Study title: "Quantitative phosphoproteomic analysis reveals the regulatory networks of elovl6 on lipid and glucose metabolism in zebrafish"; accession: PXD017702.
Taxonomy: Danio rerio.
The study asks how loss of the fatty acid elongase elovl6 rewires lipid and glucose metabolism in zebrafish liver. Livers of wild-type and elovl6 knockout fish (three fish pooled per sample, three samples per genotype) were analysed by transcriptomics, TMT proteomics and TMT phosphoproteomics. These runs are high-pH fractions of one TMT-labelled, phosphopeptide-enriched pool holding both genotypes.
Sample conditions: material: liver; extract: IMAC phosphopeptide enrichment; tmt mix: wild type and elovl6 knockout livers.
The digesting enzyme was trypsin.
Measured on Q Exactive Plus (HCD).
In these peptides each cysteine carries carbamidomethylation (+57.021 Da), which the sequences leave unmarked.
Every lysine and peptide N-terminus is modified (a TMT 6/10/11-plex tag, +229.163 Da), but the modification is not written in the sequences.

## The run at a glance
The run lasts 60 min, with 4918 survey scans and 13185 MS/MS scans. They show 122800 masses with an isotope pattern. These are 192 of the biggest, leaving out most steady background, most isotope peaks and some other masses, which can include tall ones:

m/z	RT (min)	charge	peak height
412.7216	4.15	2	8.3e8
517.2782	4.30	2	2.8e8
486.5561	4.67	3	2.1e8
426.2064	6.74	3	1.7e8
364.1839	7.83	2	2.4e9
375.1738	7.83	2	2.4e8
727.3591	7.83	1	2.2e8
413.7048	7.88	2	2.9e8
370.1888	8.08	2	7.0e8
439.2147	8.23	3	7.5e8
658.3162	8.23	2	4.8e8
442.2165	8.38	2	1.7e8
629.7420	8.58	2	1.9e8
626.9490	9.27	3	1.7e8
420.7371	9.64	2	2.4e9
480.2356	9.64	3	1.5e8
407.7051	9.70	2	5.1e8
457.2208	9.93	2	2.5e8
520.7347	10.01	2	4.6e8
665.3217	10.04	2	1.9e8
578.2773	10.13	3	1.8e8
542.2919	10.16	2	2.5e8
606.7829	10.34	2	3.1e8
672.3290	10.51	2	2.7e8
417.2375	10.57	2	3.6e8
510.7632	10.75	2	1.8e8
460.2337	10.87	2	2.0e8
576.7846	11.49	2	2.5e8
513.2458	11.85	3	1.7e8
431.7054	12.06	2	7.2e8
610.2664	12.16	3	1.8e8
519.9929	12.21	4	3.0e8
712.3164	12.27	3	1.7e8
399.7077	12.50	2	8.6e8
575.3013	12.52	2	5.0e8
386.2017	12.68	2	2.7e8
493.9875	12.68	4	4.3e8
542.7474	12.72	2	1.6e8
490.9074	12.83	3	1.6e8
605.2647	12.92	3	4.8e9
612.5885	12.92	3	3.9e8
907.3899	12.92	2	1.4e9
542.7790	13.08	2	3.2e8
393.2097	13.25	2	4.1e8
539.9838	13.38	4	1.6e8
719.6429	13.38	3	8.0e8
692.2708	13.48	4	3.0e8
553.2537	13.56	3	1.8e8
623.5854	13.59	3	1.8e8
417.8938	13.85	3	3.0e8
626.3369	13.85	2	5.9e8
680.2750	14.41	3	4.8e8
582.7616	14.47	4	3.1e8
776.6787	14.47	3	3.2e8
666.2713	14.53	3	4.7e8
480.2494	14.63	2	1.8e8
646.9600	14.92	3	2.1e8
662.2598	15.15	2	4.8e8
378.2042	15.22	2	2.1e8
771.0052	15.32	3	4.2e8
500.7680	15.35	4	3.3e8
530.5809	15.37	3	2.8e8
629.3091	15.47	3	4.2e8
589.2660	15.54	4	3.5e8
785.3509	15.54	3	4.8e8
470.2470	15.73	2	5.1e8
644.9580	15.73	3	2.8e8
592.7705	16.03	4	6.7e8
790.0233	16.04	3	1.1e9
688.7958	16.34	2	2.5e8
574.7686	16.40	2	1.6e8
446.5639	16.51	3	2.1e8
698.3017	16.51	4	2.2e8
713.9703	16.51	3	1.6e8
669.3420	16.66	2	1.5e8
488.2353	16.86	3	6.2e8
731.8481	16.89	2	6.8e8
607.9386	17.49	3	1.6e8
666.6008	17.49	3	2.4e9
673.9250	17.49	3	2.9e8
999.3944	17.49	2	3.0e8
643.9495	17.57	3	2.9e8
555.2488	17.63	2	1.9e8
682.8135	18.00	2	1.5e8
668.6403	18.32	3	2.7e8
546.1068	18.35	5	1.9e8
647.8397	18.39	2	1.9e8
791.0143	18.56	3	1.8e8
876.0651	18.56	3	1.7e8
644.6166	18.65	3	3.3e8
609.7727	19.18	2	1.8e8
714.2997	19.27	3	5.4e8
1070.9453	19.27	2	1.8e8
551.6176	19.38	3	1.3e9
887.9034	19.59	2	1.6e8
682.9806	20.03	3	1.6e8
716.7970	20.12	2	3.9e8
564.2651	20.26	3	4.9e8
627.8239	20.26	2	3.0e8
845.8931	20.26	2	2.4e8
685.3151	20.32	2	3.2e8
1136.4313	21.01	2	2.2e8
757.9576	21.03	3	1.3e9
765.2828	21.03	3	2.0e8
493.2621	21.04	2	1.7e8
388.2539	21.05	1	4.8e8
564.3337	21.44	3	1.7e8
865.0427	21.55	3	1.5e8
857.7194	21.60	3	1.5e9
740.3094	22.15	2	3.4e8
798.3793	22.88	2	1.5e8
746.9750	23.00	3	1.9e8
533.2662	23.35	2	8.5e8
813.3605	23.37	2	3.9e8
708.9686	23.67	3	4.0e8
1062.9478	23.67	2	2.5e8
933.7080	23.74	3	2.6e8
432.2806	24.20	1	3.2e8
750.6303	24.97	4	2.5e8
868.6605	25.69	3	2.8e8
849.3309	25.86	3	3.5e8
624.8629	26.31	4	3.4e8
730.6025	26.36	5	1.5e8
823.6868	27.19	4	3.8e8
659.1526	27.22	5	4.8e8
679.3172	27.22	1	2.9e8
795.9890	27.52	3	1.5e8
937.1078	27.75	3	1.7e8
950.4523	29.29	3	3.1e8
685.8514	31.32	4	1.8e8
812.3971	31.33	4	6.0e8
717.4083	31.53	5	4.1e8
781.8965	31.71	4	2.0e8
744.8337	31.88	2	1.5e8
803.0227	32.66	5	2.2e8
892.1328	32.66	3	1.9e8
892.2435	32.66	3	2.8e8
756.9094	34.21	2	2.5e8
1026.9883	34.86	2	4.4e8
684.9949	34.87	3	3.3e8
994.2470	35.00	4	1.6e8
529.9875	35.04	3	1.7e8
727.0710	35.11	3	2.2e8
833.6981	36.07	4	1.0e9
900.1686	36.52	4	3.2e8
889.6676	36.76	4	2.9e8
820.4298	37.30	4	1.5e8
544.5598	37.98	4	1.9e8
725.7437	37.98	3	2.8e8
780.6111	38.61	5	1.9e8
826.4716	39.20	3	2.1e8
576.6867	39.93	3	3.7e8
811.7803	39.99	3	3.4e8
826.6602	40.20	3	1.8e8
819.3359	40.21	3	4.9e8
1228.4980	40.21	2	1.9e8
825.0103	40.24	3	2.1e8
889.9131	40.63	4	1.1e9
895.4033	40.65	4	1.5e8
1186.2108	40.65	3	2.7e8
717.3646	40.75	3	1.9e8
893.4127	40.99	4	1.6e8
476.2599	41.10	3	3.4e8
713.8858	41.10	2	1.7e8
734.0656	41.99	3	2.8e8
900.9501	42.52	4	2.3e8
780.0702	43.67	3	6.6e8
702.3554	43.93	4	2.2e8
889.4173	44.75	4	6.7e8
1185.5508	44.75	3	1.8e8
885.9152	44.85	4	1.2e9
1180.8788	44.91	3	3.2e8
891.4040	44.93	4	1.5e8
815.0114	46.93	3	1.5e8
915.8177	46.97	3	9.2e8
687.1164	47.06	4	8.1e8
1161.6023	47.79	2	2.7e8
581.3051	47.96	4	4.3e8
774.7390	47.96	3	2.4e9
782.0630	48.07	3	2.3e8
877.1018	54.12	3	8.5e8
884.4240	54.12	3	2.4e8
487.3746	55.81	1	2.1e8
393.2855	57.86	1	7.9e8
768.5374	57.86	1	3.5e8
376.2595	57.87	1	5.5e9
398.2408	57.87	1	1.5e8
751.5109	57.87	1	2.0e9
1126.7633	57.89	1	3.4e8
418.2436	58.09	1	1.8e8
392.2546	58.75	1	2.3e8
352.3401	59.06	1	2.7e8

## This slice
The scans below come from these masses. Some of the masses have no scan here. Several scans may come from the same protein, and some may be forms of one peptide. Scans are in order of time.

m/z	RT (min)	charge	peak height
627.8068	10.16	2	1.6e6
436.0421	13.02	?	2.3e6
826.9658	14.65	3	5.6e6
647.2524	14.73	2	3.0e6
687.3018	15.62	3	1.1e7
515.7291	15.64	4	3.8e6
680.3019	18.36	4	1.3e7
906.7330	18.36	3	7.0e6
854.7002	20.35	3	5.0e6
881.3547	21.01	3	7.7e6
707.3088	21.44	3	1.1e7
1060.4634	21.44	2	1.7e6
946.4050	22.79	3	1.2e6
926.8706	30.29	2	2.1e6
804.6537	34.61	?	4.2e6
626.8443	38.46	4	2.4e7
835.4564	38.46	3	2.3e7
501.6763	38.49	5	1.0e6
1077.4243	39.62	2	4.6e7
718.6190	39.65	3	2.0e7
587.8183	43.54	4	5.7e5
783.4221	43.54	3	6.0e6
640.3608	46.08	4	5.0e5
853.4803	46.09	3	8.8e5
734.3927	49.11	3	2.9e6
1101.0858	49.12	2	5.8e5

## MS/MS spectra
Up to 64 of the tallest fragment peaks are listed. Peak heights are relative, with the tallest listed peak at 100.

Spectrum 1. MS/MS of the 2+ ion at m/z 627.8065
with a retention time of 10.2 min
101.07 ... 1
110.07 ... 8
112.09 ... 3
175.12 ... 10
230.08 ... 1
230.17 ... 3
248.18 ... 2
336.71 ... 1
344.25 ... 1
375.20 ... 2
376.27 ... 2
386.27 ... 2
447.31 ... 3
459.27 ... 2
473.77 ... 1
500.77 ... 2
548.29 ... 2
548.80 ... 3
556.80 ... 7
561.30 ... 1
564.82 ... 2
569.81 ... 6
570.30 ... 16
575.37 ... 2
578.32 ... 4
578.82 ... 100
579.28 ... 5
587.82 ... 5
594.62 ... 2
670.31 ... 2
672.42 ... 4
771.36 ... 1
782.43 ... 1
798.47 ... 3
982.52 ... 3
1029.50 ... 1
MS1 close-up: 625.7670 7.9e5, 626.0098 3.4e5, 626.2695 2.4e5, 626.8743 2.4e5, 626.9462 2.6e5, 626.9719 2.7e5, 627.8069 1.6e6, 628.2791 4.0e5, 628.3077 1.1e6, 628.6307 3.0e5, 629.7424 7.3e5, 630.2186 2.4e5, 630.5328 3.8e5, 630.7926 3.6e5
Match: RT[Phospho]PSEAER
Chance of being right: 0.55
Other possibilities: RTPS[Phospho]EAER, probability 0.35
Same sequence; the site is what is uncertain.
Peak identities under the best match: 112.09: Imm-R-NH3, 175.12: y1, 230.17: intact tag, 375.20: y3, 386.27: b1, 578.82: precursor-H3PO4++, 670.31: y6-H2O, 771.36: y7-H3PO4, 782.43: b5-H3PO4, 982.52: b7-H3PO4

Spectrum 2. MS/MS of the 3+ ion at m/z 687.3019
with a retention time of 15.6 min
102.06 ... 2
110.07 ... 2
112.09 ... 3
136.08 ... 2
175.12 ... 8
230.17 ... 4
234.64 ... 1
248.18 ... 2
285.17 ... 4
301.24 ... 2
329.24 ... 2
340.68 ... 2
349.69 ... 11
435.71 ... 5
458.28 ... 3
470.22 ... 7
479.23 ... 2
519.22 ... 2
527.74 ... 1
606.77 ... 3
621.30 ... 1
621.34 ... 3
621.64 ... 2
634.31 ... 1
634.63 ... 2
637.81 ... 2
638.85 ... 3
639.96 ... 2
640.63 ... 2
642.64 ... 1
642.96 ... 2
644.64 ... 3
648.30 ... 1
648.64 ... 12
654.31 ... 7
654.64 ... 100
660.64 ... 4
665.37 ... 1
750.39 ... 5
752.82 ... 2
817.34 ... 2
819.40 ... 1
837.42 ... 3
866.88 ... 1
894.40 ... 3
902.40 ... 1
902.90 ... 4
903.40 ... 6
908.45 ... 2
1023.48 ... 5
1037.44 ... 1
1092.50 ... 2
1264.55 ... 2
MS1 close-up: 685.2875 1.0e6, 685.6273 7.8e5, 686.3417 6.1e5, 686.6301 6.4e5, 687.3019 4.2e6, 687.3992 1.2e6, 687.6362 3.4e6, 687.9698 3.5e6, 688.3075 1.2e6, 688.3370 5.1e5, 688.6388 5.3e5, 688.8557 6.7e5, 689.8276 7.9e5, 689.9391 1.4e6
Match: VEYESADS[Phospho]GDETHRR
Chance of being right: 0.99
Peak identities: 102.06: Imm-E, 110.07: Imm-H, 112.09: Imm-R-NH3, 136.08: Imm-Y, 175.12: y1, 230.17: intact tag, 234.64: y3++, 285.17: y4++, 301.24: a1, 329.24: b1, 340.68: y5-H2O++, 349.69: y5++, 435.71: y7++, 458.28: b2, 470.22: y8-H3PO4++, 527.74: y9-H3PO4++, 606.77: y11-H3PO4++, 621.34: b3, 654.64: precursor-H3PO4+++, 750.39: b4, 752.82: y13-H3PO4++, 817.34: y14-H3PO4++, 819.40: b5-H2O, 837.42: b5, 894.40: b14-H3PO4++, 908.45: b6, 1023.48: b7, 1092.50: b8-H3PO4, 1264.55: b10-H3PO4

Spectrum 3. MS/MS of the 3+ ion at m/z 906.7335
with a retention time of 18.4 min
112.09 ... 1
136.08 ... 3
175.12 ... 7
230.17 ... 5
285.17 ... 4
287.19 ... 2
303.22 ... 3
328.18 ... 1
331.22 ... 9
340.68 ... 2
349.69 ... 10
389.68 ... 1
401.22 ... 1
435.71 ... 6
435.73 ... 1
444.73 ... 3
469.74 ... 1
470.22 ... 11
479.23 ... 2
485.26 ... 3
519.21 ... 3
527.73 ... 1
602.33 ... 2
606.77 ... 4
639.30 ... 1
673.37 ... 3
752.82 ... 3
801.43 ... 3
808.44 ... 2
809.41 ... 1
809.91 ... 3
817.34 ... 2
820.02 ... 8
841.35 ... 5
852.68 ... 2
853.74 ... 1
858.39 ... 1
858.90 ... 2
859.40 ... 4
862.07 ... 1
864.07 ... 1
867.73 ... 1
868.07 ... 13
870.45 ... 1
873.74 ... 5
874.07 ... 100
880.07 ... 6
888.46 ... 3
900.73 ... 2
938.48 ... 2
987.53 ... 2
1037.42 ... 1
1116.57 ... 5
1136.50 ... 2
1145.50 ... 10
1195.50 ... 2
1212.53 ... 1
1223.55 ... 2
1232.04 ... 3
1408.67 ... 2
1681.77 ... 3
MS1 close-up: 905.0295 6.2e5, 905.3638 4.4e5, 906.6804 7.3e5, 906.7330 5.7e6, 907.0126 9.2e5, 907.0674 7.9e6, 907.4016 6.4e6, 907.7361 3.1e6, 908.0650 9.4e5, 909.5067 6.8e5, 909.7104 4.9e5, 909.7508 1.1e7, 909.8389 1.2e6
Compared with scan 2, this peptide measures about 658.29 Da heavier. The peaks in common include scan 2's y1, y4++, y5++ and y7++. Moved by the same mass: that scan's b1 to 987.53 (b8 here), b2 to 1116.57 (b9 here), b4 to 1408.67 (b11 here), b7 to 1681.77 (b14 here).
Match: TPSSAQSVEYESADS[Phospho]GDETHRR
Chance of being right: 0.95
Peak identities: 112.09: Imm-R-NH3, 136.08: Imm-Y, 175.12: y1, 230.17: intact tag, 285.17: y4++, 303.22: a1, 331.22: b1, 340.68: y5-H2O++, 349.69: y5++, 435.71: y7++, 470.22: y8-H3PO4++, 519.21: y8++, 527.73: y9-H3PO4++, 602.33: b4, 606.77: y11-H3PO4++, 673.37: b5, 752.82: y13-H3PO4++, 801.43: b6, 817.34: y14-H3PO4++, 870.45: b7-H2O, 874.07: precursor-H3PO4+++, 888.46: b7, 900.73: precursor-H2O+++, 987.53: b8, 1116.57: b9, 1145.50: b20-H3PO4++, 1212.53: y11-H3PO4, 1223.55: b21-H3PO4++, 1408.67: b11, 1681.77: b14

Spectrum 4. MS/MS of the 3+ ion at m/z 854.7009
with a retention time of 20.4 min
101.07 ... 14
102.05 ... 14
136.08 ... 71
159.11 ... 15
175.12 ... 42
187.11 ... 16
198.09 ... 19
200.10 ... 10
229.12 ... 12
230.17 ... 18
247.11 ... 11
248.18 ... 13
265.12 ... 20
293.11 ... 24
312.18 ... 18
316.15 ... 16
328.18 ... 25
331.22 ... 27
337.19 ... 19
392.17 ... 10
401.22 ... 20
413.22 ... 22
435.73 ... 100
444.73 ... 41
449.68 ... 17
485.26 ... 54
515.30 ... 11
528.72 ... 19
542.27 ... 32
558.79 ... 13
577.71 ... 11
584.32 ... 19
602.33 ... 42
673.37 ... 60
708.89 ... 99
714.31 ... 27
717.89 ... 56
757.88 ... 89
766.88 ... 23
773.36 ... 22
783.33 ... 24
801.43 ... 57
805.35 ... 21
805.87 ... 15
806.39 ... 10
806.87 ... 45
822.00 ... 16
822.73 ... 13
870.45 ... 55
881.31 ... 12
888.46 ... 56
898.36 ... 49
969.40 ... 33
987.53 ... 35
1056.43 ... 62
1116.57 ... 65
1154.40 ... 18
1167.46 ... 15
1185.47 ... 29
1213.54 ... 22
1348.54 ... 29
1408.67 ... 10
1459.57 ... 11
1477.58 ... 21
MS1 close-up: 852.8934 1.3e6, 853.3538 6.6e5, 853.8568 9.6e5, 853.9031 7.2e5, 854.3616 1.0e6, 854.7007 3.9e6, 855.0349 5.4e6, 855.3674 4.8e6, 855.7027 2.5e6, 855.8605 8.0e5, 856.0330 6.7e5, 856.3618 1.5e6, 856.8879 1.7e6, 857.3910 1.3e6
Relative to scan 3, the neutral mass is about 156.10 Da lighter. Shared peaks include scan 3's b4, b5, b6, b7, b8, b9, b11 and y1.
Match: TPSSAQSVEYESADS[Phospho]GDETHR
Chance of being right: 0.99
Peak identities: 101.07: Imm-Q, 102.05: Imm-E, 136.08: Imm-Y, 159.11: SV-CO internal, 175.12: y1, 187.11: SV internal, 200.10: AQ internal, 229.12: VE internal, 230.17: intact tag, 265.12: EY-CO internal, 293.11: EY internal, 312.18: y2, 316.15: SVE internal, 331.22: b1, 392.17: y7-H3PO4++, 413.22: y3, 449.68: y8-H3PO4++, 515.30: b3, 528.72: y10-H3PO4++, 542.27: y4, 577.71: y10++, 584.32: b4-H2O, 602.33: b4, 673.37: b5, 714.31: y6, 783.33: y7-H3PO4, 801.43: b6, 870.45: b7-H2O, 881.31: y7, 888.46: b7, 898.36: y8-H3PO4, 969.40: y9-H3PO4, 987.53: b8, 1056.43: y10-H3PO4, 1116.57: b9, 1154.40: y10, 1185.47: y11-H3PO4, 1348.54: y12-H3PO4, 1408.67: b11, 1477.58: y13-H3PO4

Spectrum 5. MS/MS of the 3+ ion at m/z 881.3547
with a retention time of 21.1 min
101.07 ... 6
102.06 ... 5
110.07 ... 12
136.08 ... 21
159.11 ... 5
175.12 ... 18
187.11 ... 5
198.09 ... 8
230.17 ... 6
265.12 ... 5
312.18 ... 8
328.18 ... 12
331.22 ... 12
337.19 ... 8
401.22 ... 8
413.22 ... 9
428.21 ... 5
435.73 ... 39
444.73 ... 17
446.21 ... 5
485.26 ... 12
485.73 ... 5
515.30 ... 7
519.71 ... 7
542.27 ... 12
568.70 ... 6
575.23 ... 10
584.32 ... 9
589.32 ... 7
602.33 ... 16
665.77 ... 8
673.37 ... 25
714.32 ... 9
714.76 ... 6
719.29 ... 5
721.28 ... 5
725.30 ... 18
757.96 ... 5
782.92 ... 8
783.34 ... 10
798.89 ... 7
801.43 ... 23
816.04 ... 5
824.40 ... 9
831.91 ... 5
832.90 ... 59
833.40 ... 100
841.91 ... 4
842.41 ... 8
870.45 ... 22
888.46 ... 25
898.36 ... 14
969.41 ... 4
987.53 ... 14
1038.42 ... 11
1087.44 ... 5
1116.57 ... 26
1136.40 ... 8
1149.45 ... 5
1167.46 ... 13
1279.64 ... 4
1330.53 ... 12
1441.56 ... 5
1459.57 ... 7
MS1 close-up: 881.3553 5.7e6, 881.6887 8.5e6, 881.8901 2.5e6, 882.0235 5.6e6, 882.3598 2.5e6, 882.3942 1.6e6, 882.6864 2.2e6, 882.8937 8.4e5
Compared with scan 4, this peptide measures about 79.96 Da heavier. Shared peaks include that scan's b7, b8, b9, y1, y2, y3, y4 and y6.
Match: TPSSAQSVEYES[Phospho]ADS[Phospho]GDETHR
Chance of being right: 0.99
Peak identities: 101.07: Imm-Q, 102.06: Imm-E, 110.07: Imm-H, 136.08: Imm-Y, 159.11: SV-CO internal, 175.12: y1, 187.11: SV internal, 230.17: intact tag, 312.18: y2, 331.22: b1, 413.22: y3, 515.30: b3, 542.27: y4, 568.70: y10-H3PO4++, 584.32: b4-H2O, 602.33: b4, 673.37: b5, 714.32: y6, 714.76: y12-H3PO4++, 783.34: y7-H3PO4, 801.43: b6, 870.45: b7-H2O, 888.46: b7, 898.36: y8-H3PO4, 969.41: y9-H3PO4, 987.53: b8, 1116.57: b9, 1136.40: y10-H3PO4, 1279.64: b10

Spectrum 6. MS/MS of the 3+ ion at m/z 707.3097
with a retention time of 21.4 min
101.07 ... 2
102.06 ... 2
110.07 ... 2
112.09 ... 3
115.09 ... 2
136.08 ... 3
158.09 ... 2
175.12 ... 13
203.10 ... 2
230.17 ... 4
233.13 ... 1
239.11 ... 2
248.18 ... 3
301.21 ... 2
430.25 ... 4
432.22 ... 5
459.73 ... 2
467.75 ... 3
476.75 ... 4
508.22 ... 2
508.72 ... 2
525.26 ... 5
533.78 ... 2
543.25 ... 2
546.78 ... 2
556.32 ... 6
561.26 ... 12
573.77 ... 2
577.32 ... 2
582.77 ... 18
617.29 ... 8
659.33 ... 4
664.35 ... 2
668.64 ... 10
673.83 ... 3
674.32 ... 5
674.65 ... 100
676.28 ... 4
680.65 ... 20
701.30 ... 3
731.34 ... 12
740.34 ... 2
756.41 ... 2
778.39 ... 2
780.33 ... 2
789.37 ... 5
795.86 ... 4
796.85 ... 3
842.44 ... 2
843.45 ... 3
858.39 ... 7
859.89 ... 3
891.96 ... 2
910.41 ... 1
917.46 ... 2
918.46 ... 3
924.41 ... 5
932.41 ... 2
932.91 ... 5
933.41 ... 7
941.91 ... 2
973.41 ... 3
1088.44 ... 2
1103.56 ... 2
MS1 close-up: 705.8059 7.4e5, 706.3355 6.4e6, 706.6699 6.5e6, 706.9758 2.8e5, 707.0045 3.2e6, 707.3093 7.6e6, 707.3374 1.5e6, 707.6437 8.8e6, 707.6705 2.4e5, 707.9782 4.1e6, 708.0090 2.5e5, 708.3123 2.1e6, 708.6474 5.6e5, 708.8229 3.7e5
Match: AEFSNRDDS[Phospho]IDEQER
Chance of being right: 0.99
Peak identities: 101.07: Imm-Q, 102.06: Imm-E, 112.09: Imm-R-NH3, 158.09: y1-NH3, 175.12: y1, 230.17: intact tag, 301.21: b1, 430.25: b2, 432.22: y3, 467.75: b6++, 525.26: b7++, 543.25: y4-H2O, 561.26: y4, 573.77: b8-H2O++, 577.32: b3, 582.77: b8++, 617.29: b9-H3PO4++, 664.35: b4, 673.83: b10-H3PO4++, 674.65: precursor-H3PO4+++, 676.28: y5, 701.30: precursor-H2O+++, 731.34: b11-H3PO4++, 778.39: b5, 780.33: b11++, 789.37: y6, 795.86: b12-H3PO4++, 796.85: y13-H3PO4++, 858.39: y7-H3PO4, 859.89: b13-H3PO4++, 917.46: b6-NH3, 924.41: b14-H3PO4++, 1088.44: y9-H3PO4

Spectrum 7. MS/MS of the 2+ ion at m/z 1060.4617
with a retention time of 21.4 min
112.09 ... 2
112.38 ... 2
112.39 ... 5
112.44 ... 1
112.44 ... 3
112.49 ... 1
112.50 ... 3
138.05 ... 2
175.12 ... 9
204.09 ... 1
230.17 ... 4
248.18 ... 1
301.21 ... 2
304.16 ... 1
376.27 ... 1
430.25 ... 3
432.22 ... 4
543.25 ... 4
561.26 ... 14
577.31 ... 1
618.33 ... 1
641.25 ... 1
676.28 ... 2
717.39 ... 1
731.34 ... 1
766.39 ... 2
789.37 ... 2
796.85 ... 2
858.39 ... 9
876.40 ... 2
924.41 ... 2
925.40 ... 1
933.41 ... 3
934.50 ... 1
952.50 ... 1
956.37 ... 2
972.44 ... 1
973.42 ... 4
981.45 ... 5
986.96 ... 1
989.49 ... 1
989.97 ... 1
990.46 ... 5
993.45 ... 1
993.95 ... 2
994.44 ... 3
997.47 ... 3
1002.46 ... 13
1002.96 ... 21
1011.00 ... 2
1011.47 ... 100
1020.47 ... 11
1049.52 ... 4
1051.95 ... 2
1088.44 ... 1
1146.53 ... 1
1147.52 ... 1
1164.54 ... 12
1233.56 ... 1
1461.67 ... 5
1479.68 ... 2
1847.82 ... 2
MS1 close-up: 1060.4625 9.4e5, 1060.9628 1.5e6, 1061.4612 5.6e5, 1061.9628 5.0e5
Same neutral mass as scan 6, at another charge and at about the same time. Recurring here: scan 6's b1, b2, b3, y1, y3, y4, y5 and y6.
Match: AEFSNRDDS[Phospho]IDEQER
Chance of being right: 0.99
Peak identities: 112.09: Imm-R-NH3, 175.12: y1, 230.17: intact tag, 301.21: b1, 304.16: y2, 430.25: b2, 432.22: y3, 543.25: y4-H2O, 561.26: y4, 577.31: b3, 676.28: y5, 731.34: b11-H3PO4++, 789.37: y6, 796.85: y13-H3PO4++, 858.39: y7-H3PO4, 924.41: b14-H3PO4++, 956.37: y7, 1011.47: precursor-H3PO4++, 1049.52: b7, 1051.95: precursor-NH3++, 1088.44: y9-H3PO4, 1146.53: b8-H2O, 1147.52: b8-NH3, 1164.54: b8, 1233.56: b9-H3PO4, 1461.67: b11-H3PO4, 1847.82: b14-H3PO4

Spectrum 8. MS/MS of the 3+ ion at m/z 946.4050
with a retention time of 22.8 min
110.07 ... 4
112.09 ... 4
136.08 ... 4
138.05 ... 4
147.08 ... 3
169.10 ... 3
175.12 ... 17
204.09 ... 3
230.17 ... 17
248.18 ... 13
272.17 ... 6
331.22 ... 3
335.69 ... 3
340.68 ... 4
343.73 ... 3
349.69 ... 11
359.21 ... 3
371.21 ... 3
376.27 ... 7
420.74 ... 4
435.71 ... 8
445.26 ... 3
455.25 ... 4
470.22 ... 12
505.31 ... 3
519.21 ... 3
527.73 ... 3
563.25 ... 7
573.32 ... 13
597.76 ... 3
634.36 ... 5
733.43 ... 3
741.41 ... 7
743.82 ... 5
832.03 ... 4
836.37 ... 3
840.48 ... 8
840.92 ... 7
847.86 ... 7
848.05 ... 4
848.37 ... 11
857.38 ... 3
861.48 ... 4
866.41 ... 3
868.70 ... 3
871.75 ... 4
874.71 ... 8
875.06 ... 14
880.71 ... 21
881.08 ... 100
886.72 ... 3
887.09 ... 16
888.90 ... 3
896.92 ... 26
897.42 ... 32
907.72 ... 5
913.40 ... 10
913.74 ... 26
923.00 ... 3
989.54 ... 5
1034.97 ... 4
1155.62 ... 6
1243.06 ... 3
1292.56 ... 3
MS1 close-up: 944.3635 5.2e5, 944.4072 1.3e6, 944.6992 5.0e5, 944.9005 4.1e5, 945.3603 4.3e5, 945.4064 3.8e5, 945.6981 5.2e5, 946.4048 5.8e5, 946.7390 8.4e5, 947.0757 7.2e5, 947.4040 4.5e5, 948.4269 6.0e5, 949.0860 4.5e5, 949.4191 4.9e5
Relative to scan 2, the neutral mass is about 777.31 Da heavier. Recurring here: that scan's y1, y5++ and y7++.
Match: NTQPAVSVEYES[Phospho]ADS[Phospho]GDETHRR
Chance of being right: 0.70
Other possibilities: NTQPAVS[Phospho]VEYESADS[Phospho]GDETHRR, probability 0.15; NTQPAVSVEY[Phospho]ESADS[Phospho]GDETHRR, probability 0.10
Same sequence; the site is what is uncertain.
Peak identities under the best match: 110.07: Imm-H, 112.09: Imm-R-NH3, 136.08: Imm-Y, 175.12: y1, 230.17: intact tag, 331.22: y2, 340.68: y5-H2O++, 349.69: y5++, 435.71: y7++, 445.26: b2, 470.22: y8-H3PO4++, 519.21: y8++, 527.73: y9-H3PO4++, 563.25: y10-H3PO4++, 573.32: b3, 741.41: b5, 840.48: b6, 913.74: precursor-H3PO4+++, 1155.62: b9

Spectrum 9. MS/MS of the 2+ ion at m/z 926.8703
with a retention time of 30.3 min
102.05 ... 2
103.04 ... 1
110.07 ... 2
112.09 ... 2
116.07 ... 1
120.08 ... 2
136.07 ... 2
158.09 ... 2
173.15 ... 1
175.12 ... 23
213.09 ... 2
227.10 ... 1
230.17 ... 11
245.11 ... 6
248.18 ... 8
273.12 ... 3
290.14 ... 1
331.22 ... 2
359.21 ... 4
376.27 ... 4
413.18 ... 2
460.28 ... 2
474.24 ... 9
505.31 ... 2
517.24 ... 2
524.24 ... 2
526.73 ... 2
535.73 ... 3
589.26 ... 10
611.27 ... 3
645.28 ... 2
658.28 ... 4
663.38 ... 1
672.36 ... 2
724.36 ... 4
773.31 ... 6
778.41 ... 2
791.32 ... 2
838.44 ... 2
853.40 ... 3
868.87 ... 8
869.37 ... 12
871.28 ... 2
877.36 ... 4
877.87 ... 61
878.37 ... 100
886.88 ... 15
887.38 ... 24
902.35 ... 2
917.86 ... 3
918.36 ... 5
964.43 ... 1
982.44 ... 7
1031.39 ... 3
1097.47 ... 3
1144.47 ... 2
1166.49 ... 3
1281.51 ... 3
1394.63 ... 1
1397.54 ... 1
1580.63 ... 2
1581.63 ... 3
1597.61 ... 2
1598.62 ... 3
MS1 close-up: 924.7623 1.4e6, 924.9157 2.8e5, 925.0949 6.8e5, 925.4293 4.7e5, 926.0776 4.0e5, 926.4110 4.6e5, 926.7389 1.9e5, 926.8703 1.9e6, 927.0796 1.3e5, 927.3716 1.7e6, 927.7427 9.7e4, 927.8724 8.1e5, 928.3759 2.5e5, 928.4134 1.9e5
Match: EDDS[Phospho]DEELSSFDR
Chance of being right: 0.99
Peak identities: 102.05: Imm-E, 112.09: Imm-R-NH3, 120.08: Imm-F, 158.09: y1-NH3, 175.12: y1, 230.17: intact tag, 273.12: y2-NH3, 290.14: y2, 331.22: a1, 359.21: b1, 474.24: b2, 524.24: y4, 589.26: b3, 611.27: y5, 658.28: b4-H3PO4, 724.36: y6, 773.31: b5-H3PO4, 853.40: y7, 871.28: b5, 877.87: precursor-H3PO4++, 878.37: precursor-H3PO4++ iso1, 902.35: b6-H3PO4, 917.86: precursor-H2O++, 918.36: precursor-NH3++, 964.43: y8-H2O, 982.44: y8, 1031.39: b7-H3PO4, 1097.47: y9, 1144.47: b8-H3PO4, 1166.49: y10-H3PO4, 1281.51: y11-H3PO4, 1580.63: b12-H3PO4, 1581.63: b12-H3PO4 iso1

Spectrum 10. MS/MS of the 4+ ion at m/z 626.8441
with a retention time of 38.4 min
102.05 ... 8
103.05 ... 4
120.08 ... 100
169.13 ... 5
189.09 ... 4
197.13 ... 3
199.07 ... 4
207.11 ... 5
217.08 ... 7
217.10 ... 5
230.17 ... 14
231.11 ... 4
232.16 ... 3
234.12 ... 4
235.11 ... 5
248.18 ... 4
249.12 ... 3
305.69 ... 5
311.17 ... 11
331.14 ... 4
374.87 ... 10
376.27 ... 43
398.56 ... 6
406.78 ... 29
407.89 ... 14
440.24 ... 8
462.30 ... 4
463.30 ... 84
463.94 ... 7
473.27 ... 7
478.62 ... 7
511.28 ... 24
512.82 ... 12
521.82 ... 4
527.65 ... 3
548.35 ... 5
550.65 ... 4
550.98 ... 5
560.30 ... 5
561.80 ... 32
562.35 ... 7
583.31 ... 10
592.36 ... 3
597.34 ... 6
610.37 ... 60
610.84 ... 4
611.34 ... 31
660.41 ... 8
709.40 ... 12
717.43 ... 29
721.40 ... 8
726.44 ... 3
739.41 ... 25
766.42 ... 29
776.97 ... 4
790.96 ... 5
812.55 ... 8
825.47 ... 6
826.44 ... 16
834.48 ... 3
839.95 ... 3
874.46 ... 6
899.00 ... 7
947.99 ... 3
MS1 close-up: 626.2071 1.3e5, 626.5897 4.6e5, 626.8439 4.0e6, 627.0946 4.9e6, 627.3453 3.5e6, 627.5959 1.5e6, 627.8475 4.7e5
Match: RKS[Phospho]PDVPVNFSEFSK
Chance of being right: 0.99
Peak identities: 102.05: Imm-E, 120.08: Imm-F, 169.13: VP-CO internal, 189.09: SE-CO internal, 197.13: VP internal, 199.07: SE-H2O internal, 207.11: FS-CO internal, 217.08: SE internal, 217.10: FS-H2O internal, 230.17: intact tag, 232.16: y2++, 235.11: FS internal, 305.69: y3++, 311.17: PVN internal, 374.87: b5+++, 376.27: y1, 406.78: b3-H3PO4++, 407.89: b6+++, 440.24: b7+++, 463.30: y2, 473.27: b8+++, 511.28: b9+++, 512.82: b5-H3PO4++, 560.30: b10+++, 561.80: b5++, 562.35: b6-H3PO4++, 592.36: y3-H2O, 610.37: y3, 611.34: b6++, 660.41: b8-H3PO4++, 709.40: b8++, 717.43: b9-H3PO4++, 721.40: y4-H2O, 739.41: y4, 766.42: b9++, 790.96: b10-H3PO4++, 812.55: b3-H3PO4, 826.44: y5, 834.48: b11-H3PO4++, 839.95: b10++, 874.46: b11-H2O++, 899.00: b12-H3PO4++, 947.99: b12++

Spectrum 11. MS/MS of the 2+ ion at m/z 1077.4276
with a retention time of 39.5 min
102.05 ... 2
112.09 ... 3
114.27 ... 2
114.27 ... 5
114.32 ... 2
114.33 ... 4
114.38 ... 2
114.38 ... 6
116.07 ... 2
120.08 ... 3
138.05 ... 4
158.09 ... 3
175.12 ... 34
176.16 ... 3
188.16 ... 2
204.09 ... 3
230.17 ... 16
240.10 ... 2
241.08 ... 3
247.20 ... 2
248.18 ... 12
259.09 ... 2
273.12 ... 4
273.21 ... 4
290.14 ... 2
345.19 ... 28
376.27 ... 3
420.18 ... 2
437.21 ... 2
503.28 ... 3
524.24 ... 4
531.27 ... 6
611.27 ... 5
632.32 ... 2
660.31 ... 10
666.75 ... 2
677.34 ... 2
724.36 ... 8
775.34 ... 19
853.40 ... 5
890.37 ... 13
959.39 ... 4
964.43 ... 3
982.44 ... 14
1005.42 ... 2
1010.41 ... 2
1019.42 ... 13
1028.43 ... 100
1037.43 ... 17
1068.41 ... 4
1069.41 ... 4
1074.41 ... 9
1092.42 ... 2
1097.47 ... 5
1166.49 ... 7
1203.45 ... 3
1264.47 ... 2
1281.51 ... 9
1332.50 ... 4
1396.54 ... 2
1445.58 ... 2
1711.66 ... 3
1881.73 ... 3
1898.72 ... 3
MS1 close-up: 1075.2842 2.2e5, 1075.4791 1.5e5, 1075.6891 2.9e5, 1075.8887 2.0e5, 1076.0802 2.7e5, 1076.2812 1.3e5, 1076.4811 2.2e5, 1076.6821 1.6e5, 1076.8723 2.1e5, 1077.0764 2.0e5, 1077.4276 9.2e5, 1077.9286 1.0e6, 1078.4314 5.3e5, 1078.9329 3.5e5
Compared with scan 9, the neutral mass is about 301.11 Da heavier. Shared peaks include scan 9's y1, y2, y4, y5, y6, y7, y8 and y9. Shifted by that mass: scan 9's b1 to 660.31 (b3 here), b2 to 775.34 (b4 here), b3 to 890.37 (b5 here).
Match: DWEDDS[Phospho]DEELSSFDR
Chance of being right: 0.99
Peak identities: 102.05: Imm-E, 112.09: Imm-R-NH3, 120.08: Imm-F, 158.09: y1-NH3, 175.12: y1, 230.17: intact tag, 241.08: EE-H2O internal, 259.09: EE internal, 273.12: y2-NH3, 290.14: y2, 345.19: b1, 420.18: y3-NH3, 437.21: y3, 503.28: a2, 524.24: y4, 531.27: b2, 611.27: y5, 632.32: a3, 660.31: b3, 724.36: y6, 775.34: b4, 853.40: y7, 890.37: b5, 959.39: b6-H3PO4, 964.43: y8-H2O, 982.44: y8, 1028.43: precursor-H3PO4++, 1068.41: precursor-H2O++, 1074.41: b7-H3PO4, 1097.47: y9, 1166.49: y10-H3PO4, 1203.45: b8-H3PO4, 1264.47: y10, 1281.51: y11-H3PO4, 1332.50: b9-H3PO4, 1396.54: y12-H3PO4, 1445.58: b10-H3PO4, 1711.66: y14-H3PO4, 1881.73: b14-H3PO4

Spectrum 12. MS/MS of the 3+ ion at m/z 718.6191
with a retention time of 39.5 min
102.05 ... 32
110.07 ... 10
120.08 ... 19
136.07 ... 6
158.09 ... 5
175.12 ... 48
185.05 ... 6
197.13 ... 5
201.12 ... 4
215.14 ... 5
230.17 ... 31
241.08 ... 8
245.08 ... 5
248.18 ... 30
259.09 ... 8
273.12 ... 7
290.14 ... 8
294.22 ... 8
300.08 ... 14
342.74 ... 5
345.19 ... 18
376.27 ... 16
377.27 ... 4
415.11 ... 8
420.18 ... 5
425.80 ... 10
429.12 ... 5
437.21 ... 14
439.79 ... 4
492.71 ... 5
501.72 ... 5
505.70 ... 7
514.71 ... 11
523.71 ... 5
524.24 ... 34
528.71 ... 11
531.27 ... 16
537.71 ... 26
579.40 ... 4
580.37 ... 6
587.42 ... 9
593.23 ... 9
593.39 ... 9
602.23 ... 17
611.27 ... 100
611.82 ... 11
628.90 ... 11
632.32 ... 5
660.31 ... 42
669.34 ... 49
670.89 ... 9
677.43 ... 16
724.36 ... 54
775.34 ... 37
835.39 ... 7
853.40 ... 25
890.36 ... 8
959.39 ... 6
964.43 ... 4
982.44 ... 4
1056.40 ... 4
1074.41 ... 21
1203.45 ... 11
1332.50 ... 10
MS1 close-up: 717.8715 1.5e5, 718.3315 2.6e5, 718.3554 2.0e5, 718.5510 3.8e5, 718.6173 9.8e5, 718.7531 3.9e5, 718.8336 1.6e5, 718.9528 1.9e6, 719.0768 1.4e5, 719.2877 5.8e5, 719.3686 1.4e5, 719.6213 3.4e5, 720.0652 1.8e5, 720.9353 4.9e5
The same neutral mass as scan 11, at another charge and at about the same time. The peaks in common include scan 11's y1, y2, y3, y4, y5, y6, y7 and y8.
Match: DWEDDS[Phospho]DEELSSFDR
Chance of being right: 0.99
Peak identities: 102.05: Imm-E, 120.08: Imm-F, 158.09: y1-NH3, 175.12: y1, 201.12: LS internal, 230.17: intact tag, 241.08: EE-H2O internal, 245.08: ED internal, 259.09: EE internal, 273.12: y2-NH3, 290.14: y2, 345.19: b1, 420.18: y3-NH3, 437.21: y3, 524.24: y4, 531.27: b2, 611.27: y5, 632.32: a3, 660.31: b3, 724.36: y6, 775.34: b4, 835.39: y7-H2O, 853.40: y7, 890.36: b5, 959.39: b6-H3PO4, 964.43: y8-H2O, 982.44: y8, 1074.41: b7-H3PO4, 1203.45: b8-H3PO4, 1332.50: b9-H3PO4

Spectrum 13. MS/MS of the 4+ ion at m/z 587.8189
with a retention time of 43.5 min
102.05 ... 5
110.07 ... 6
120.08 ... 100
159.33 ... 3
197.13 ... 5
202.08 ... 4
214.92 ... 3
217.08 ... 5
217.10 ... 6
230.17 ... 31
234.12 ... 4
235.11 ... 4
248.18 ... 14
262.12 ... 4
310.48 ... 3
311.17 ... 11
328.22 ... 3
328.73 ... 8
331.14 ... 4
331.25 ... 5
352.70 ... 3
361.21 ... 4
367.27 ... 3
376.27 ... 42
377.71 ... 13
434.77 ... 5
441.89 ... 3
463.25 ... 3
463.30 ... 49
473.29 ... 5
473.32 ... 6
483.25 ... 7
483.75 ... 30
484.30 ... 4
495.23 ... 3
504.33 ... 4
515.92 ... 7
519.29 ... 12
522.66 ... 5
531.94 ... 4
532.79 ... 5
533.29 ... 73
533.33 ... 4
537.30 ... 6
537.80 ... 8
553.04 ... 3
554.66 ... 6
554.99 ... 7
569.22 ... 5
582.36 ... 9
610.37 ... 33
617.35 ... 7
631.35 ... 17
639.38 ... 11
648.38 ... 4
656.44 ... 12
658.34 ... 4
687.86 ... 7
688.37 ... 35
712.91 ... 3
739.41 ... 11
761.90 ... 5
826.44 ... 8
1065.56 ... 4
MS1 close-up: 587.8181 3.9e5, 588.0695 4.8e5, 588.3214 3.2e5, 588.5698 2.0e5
Against scan 10, the neutral mass is about 156.10 Da lighter. The peaks in common include scan 10's y1, y2, y3, y4 and y5. Shifted by that mass, divided by the ion's charge: that scan's b5++ to 483.75 (b4++ here), b6++ to 533.29 (b5++ here), b8++ to 631.35 (b7++ here), b9++ to 688.37 (b8++ here), b10++ to 761.90 (b9++ here).
Match: KS[Phospho]PDVPVNFSEFSK
Chance of being right: 0.99
Peak identities: 102.05: Imm-E, 120.08: Imm-F, 197.13: VP internal, 217.08: SE internal, 217.10: FS-H2O internal, 230.17: intact tag, 234.12: NF-CO internal, 235.11: FS internal, 262.12: NF internal, 311.17: PVN internal, 328.73: b2-H3PO4++, 361.21: y4-H2O++, 376.27: y1, 377.71: b2++, 434.77: b4-H3PO4++, 463.30: y2, 483.75: b4++, 484.30: b5-H3PO4++, 533.29: b5++, 582.36: b7-H3PO4++, 610.37: y3, 631.35: b7++, 639.38: b8-H3PO4++, 656.44: b2-H3PO4, 688.37: b8++, 712.91: b9-H3PO4++, 739.41: y4, 761.90: b9++, 826.44: y5, 1065.56: b5

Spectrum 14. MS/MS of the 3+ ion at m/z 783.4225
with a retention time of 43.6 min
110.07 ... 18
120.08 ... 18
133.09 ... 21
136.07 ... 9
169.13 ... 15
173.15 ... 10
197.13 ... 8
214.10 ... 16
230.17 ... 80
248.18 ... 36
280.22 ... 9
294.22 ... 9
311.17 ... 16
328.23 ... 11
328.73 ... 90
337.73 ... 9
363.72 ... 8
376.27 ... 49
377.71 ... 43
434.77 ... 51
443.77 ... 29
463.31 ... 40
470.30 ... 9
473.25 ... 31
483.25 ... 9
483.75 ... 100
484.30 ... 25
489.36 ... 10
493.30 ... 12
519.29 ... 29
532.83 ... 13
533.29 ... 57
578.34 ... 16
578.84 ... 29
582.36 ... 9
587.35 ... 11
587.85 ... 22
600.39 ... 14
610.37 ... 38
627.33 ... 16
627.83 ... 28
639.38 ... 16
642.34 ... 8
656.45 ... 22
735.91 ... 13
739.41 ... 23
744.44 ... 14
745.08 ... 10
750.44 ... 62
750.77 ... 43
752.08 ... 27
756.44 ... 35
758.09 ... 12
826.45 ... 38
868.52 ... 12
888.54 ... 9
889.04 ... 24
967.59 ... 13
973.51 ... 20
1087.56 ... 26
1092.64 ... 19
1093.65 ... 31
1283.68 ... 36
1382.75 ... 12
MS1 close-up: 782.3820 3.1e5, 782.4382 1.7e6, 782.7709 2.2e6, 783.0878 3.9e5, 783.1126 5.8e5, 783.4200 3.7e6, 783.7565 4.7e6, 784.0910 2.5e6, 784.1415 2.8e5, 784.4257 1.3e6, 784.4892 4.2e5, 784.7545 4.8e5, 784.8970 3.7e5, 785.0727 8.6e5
Same neutral mass as scan 13, at another charge and at about the same time. Shared peaks include scan 13's b2++, b4++, b5++, y1, y2, y3, y4 and y5.
Match: KS[Phospho]PDVPVNFSEFSK
Chance of being right: 0.99
Peak identities: 120.08: Imm-F, 169.13: VP-CO internal, 197.13: VP internal, 230.17: intact tag, 294.22: b1++, 311.17: PVN internal, 328.73: b2-H3PO4++, 376.27: y1, 377.71: b2++, 434.77: b4-H3PO4++, 463.31: y2, 483.75: b4++, 484.30: b5-H3PO4++, 532.83: b6-H3PO4++, 533.29: b5++, 582.36: b7-H3PO4++, 610.37: y3, 639.38: b8-H3PO4++, 642.34: y9++, 656.45: b2-H3PO4, 739.41: y4, 826.45: y5, 868.52: b4-H3PO4, 967.59: b5-H3PO4, 973.51: y6, 1087.56: y7, 1283.68: y9, 1382.75: y10

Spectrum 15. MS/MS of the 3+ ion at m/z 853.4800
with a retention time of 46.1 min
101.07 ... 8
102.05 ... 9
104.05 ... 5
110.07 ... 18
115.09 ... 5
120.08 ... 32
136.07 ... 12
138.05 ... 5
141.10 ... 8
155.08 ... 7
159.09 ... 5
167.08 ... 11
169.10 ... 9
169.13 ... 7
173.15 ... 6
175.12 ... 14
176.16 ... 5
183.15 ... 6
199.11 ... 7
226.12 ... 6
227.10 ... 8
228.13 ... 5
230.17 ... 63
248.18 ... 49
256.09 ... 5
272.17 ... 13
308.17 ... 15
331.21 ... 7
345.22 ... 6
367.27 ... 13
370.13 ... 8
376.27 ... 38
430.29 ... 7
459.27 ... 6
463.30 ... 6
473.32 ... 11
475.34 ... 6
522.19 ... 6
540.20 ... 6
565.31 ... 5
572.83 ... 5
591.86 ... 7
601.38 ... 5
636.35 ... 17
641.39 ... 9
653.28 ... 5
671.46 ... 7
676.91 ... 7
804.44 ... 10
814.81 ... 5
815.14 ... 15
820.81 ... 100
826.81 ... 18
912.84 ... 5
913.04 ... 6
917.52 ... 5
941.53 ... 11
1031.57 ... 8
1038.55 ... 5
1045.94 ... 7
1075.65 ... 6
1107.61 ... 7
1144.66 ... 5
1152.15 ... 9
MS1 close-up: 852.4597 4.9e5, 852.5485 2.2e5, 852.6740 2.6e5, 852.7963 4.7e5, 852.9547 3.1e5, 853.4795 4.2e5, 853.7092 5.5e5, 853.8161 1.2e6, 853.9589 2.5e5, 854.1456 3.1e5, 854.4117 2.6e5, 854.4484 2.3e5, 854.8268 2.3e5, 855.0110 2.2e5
Match: TFSAPAINLLQSEGS[Phospho]KK
Chance of being right: 0.85
Other possibilities: TFSAPAINLLQS[Phospho]EGSKK, probability 0.10
Same sequence; the site is what is uncertain.
Peak identities under the best match: 101.07: Imm-Q, 102.05: Imm-E, 120.08: Imm-F, 230.17: intact tag, 331.21: b1, 367.27: y2++, 376.27: y1, 430.29: y4-H3PO4++, 565.31: b3, 636.35: b4, 804.44: b6, 820.81: precursor-H3PO4+++, 913.04: y13-H3PO4++, 917.52: b7, 1031.57: b8, 1075.65: y6-H3PO4

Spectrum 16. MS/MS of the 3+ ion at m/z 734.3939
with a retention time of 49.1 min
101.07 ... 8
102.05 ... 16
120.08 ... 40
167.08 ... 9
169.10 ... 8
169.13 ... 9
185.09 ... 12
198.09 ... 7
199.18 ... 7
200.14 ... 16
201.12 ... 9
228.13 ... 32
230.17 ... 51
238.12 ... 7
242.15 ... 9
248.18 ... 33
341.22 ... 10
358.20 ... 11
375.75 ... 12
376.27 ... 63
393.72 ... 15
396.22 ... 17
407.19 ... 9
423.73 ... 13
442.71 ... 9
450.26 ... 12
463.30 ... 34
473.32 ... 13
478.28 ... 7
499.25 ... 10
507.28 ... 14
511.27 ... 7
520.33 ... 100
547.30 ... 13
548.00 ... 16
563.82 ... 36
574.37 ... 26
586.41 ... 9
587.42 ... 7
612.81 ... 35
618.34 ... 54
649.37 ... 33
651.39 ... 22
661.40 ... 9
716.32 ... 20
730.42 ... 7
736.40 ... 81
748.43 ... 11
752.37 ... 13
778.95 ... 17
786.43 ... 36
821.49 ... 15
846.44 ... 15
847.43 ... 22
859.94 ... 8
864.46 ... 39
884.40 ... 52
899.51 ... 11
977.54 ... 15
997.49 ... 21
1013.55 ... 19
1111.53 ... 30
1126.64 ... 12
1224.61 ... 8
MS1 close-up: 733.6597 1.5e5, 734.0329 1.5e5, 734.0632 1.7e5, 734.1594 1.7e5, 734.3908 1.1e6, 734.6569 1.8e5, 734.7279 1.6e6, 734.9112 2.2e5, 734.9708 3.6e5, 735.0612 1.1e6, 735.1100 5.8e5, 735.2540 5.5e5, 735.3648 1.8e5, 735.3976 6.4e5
Match: TFS[Phospho]APAINLLQSEGSK
Chance of being right: 0.98
Peak identities: 101.07: Imm-Q, 102.05: Imm-E, 120.08: Imm-F, 169.10: AP internal, 200.14: IN-CO internal, 228.13: IN internal, 230.17: intact tag, 242.15: LQ internal, 341.22: INL internal, 376.27: y1, 396.22: PAIN internal, 423.73: y6-H2O++, 463.30: y2, 478.28: b2, 520.33: y3, 547.30: b3-H3PO4, 618.34: b4-H3PO4, 649.37: y4, 716.32: b4, 736.40: y5, 786.43: b6-H3PO4, 846.44: y6-H2O, 847.43: y6-NH3, 864.46: y6, 884.40: b6, 899.51: b7-H3PO4, 977.54: y7, 997.49: b7, 1013.55: b8-H3PO4, 1111.53: b8, 1126.64: b9-H3PO4, 1224.61: b9

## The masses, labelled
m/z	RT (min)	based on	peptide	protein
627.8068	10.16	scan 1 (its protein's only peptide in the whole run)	RT[Phospho]PSEAER (site uncertain)	numbl (rests on one peptide)
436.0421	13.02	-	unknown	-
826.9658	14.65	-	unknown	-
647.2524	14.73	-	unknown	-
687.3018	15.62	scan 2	VEYESADS[Phospho]GDETHRR	NACHT, LRR and PYD domains-containing protein 3-like isoform X1 (A0AB32TTL2)
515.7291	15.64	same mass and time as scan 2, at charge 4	VEYESADS[Phospho]GDETHRR	NACHT, LRR and PYD domains-containing protein 3-like isoform X1 (A0AB32TTL2)
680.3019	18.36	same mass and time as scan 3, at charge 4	TPSSAQSVEYESADS[Phospho]GDETHRR	NACHT, LRR and PYD domains-containing protein 3-like isoform X1 (A0AB32TTL2)
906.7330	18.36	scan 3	TPSSAQSVEYESADS[Phospho]GDETHRR	NACHT, LRR and PYD domains-containing protein 3-like isoform X1 (A0AB32TTL2)
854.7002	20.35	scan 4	TPSSAQSVEYESADS[Phospho]GDETHR	NACHT, LRR and PYD domains-containing protein 3-like isoform X1 (A0AB32TTL2)
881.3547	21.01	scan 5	TPSSAQSVEYES[Phospho]ADS[Phospho]GDETHR	NACHT, LRR and PYD domains-containing protein 3-like isoform X1 (A0AB32TTL2)
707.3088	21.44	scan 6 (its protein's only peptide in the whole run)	AEFSNRDDS[Phospho]IDEQER	hivep2a (rests on one peptide)
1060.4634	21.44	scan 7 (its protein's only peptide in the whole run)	AEFSNRDDS[Phospho]IDEQER	hivep2a (rests on one peptide)
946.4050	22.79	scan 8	NTQPAVSVEYES[Phospho]ADS[Phospho]GDETHRR (site uncertain)	a variant or close relative of NACHT, LRR and PYD domains-containing protein 3-like isoform X1 (A0AB32TTL2)
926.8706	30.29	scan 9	EDDS[Phospho]DEELSSFDR	ptges3a
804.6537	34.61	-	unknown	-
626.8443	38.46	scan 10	RKS[Phospho]PDVPVNFSEFSK	hmgb2b
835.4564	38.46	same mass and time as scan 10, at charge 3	RKS[Phospho]PDVPVNFSEFSK	hmgb2b
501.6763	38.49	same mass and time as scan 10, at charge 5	RKS[Phospho]PDVPVNFSEFSK	hmgb2b
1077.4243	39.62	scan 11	DWEDDS[Phospho]DEELSSFDR	ptges3a
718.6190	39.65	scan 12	DWEDDS[Phospho]DEELSSFDR	ptges3a
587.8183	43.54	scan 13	KS[Phospho]PDVPVNFSEFSK	hmgb2b
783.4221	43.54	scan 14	KS[Phospho]PDVPVNFSEFSK	hmgb2b
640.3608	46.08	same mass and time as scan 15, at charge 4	TFSAPAINLLQSEGS[Phospho]KK (site uncertain)	osbpl3a
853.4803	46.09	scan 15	TFSAPAINLLQSEGS[Phospho]KK (site uncertain)	osbpl3a
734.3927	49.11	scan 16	TFS[Phospho]APAINLLQSEGSK	osbpl3a
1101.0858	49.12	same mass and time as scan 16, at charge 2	TFS[Phospho]APAINLLQSEGSK	osbpl3a

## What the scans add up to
- Scans 2, 3, 4, 5 and 8: 4 peptides of NACHT, LRR and PYD domains-containing protein 3-like isoform X1 (LOC137491375, A0AB32TTL2) or of its close relatives.
- Scans 9, 11 and 12: 2 peptides of Prostaglandin E synthase 3 (ptges3a, Q7SZQ8). These scans cover residues 108-122 of its 159 residues.
- Scans 10, 13 and 14: 2 peptides of High mobility group protein B2 (hmgb2b, Q66IB6). These scans cover residues 29-43 of its 214 residues.
- Scans 15 and 16: 2 peptides of Oxysterol-binding protein-related protein 3a isoform X1 (osbpl3a, A0AC58HY28). These scans cover residues 232-248 of its 813 residues.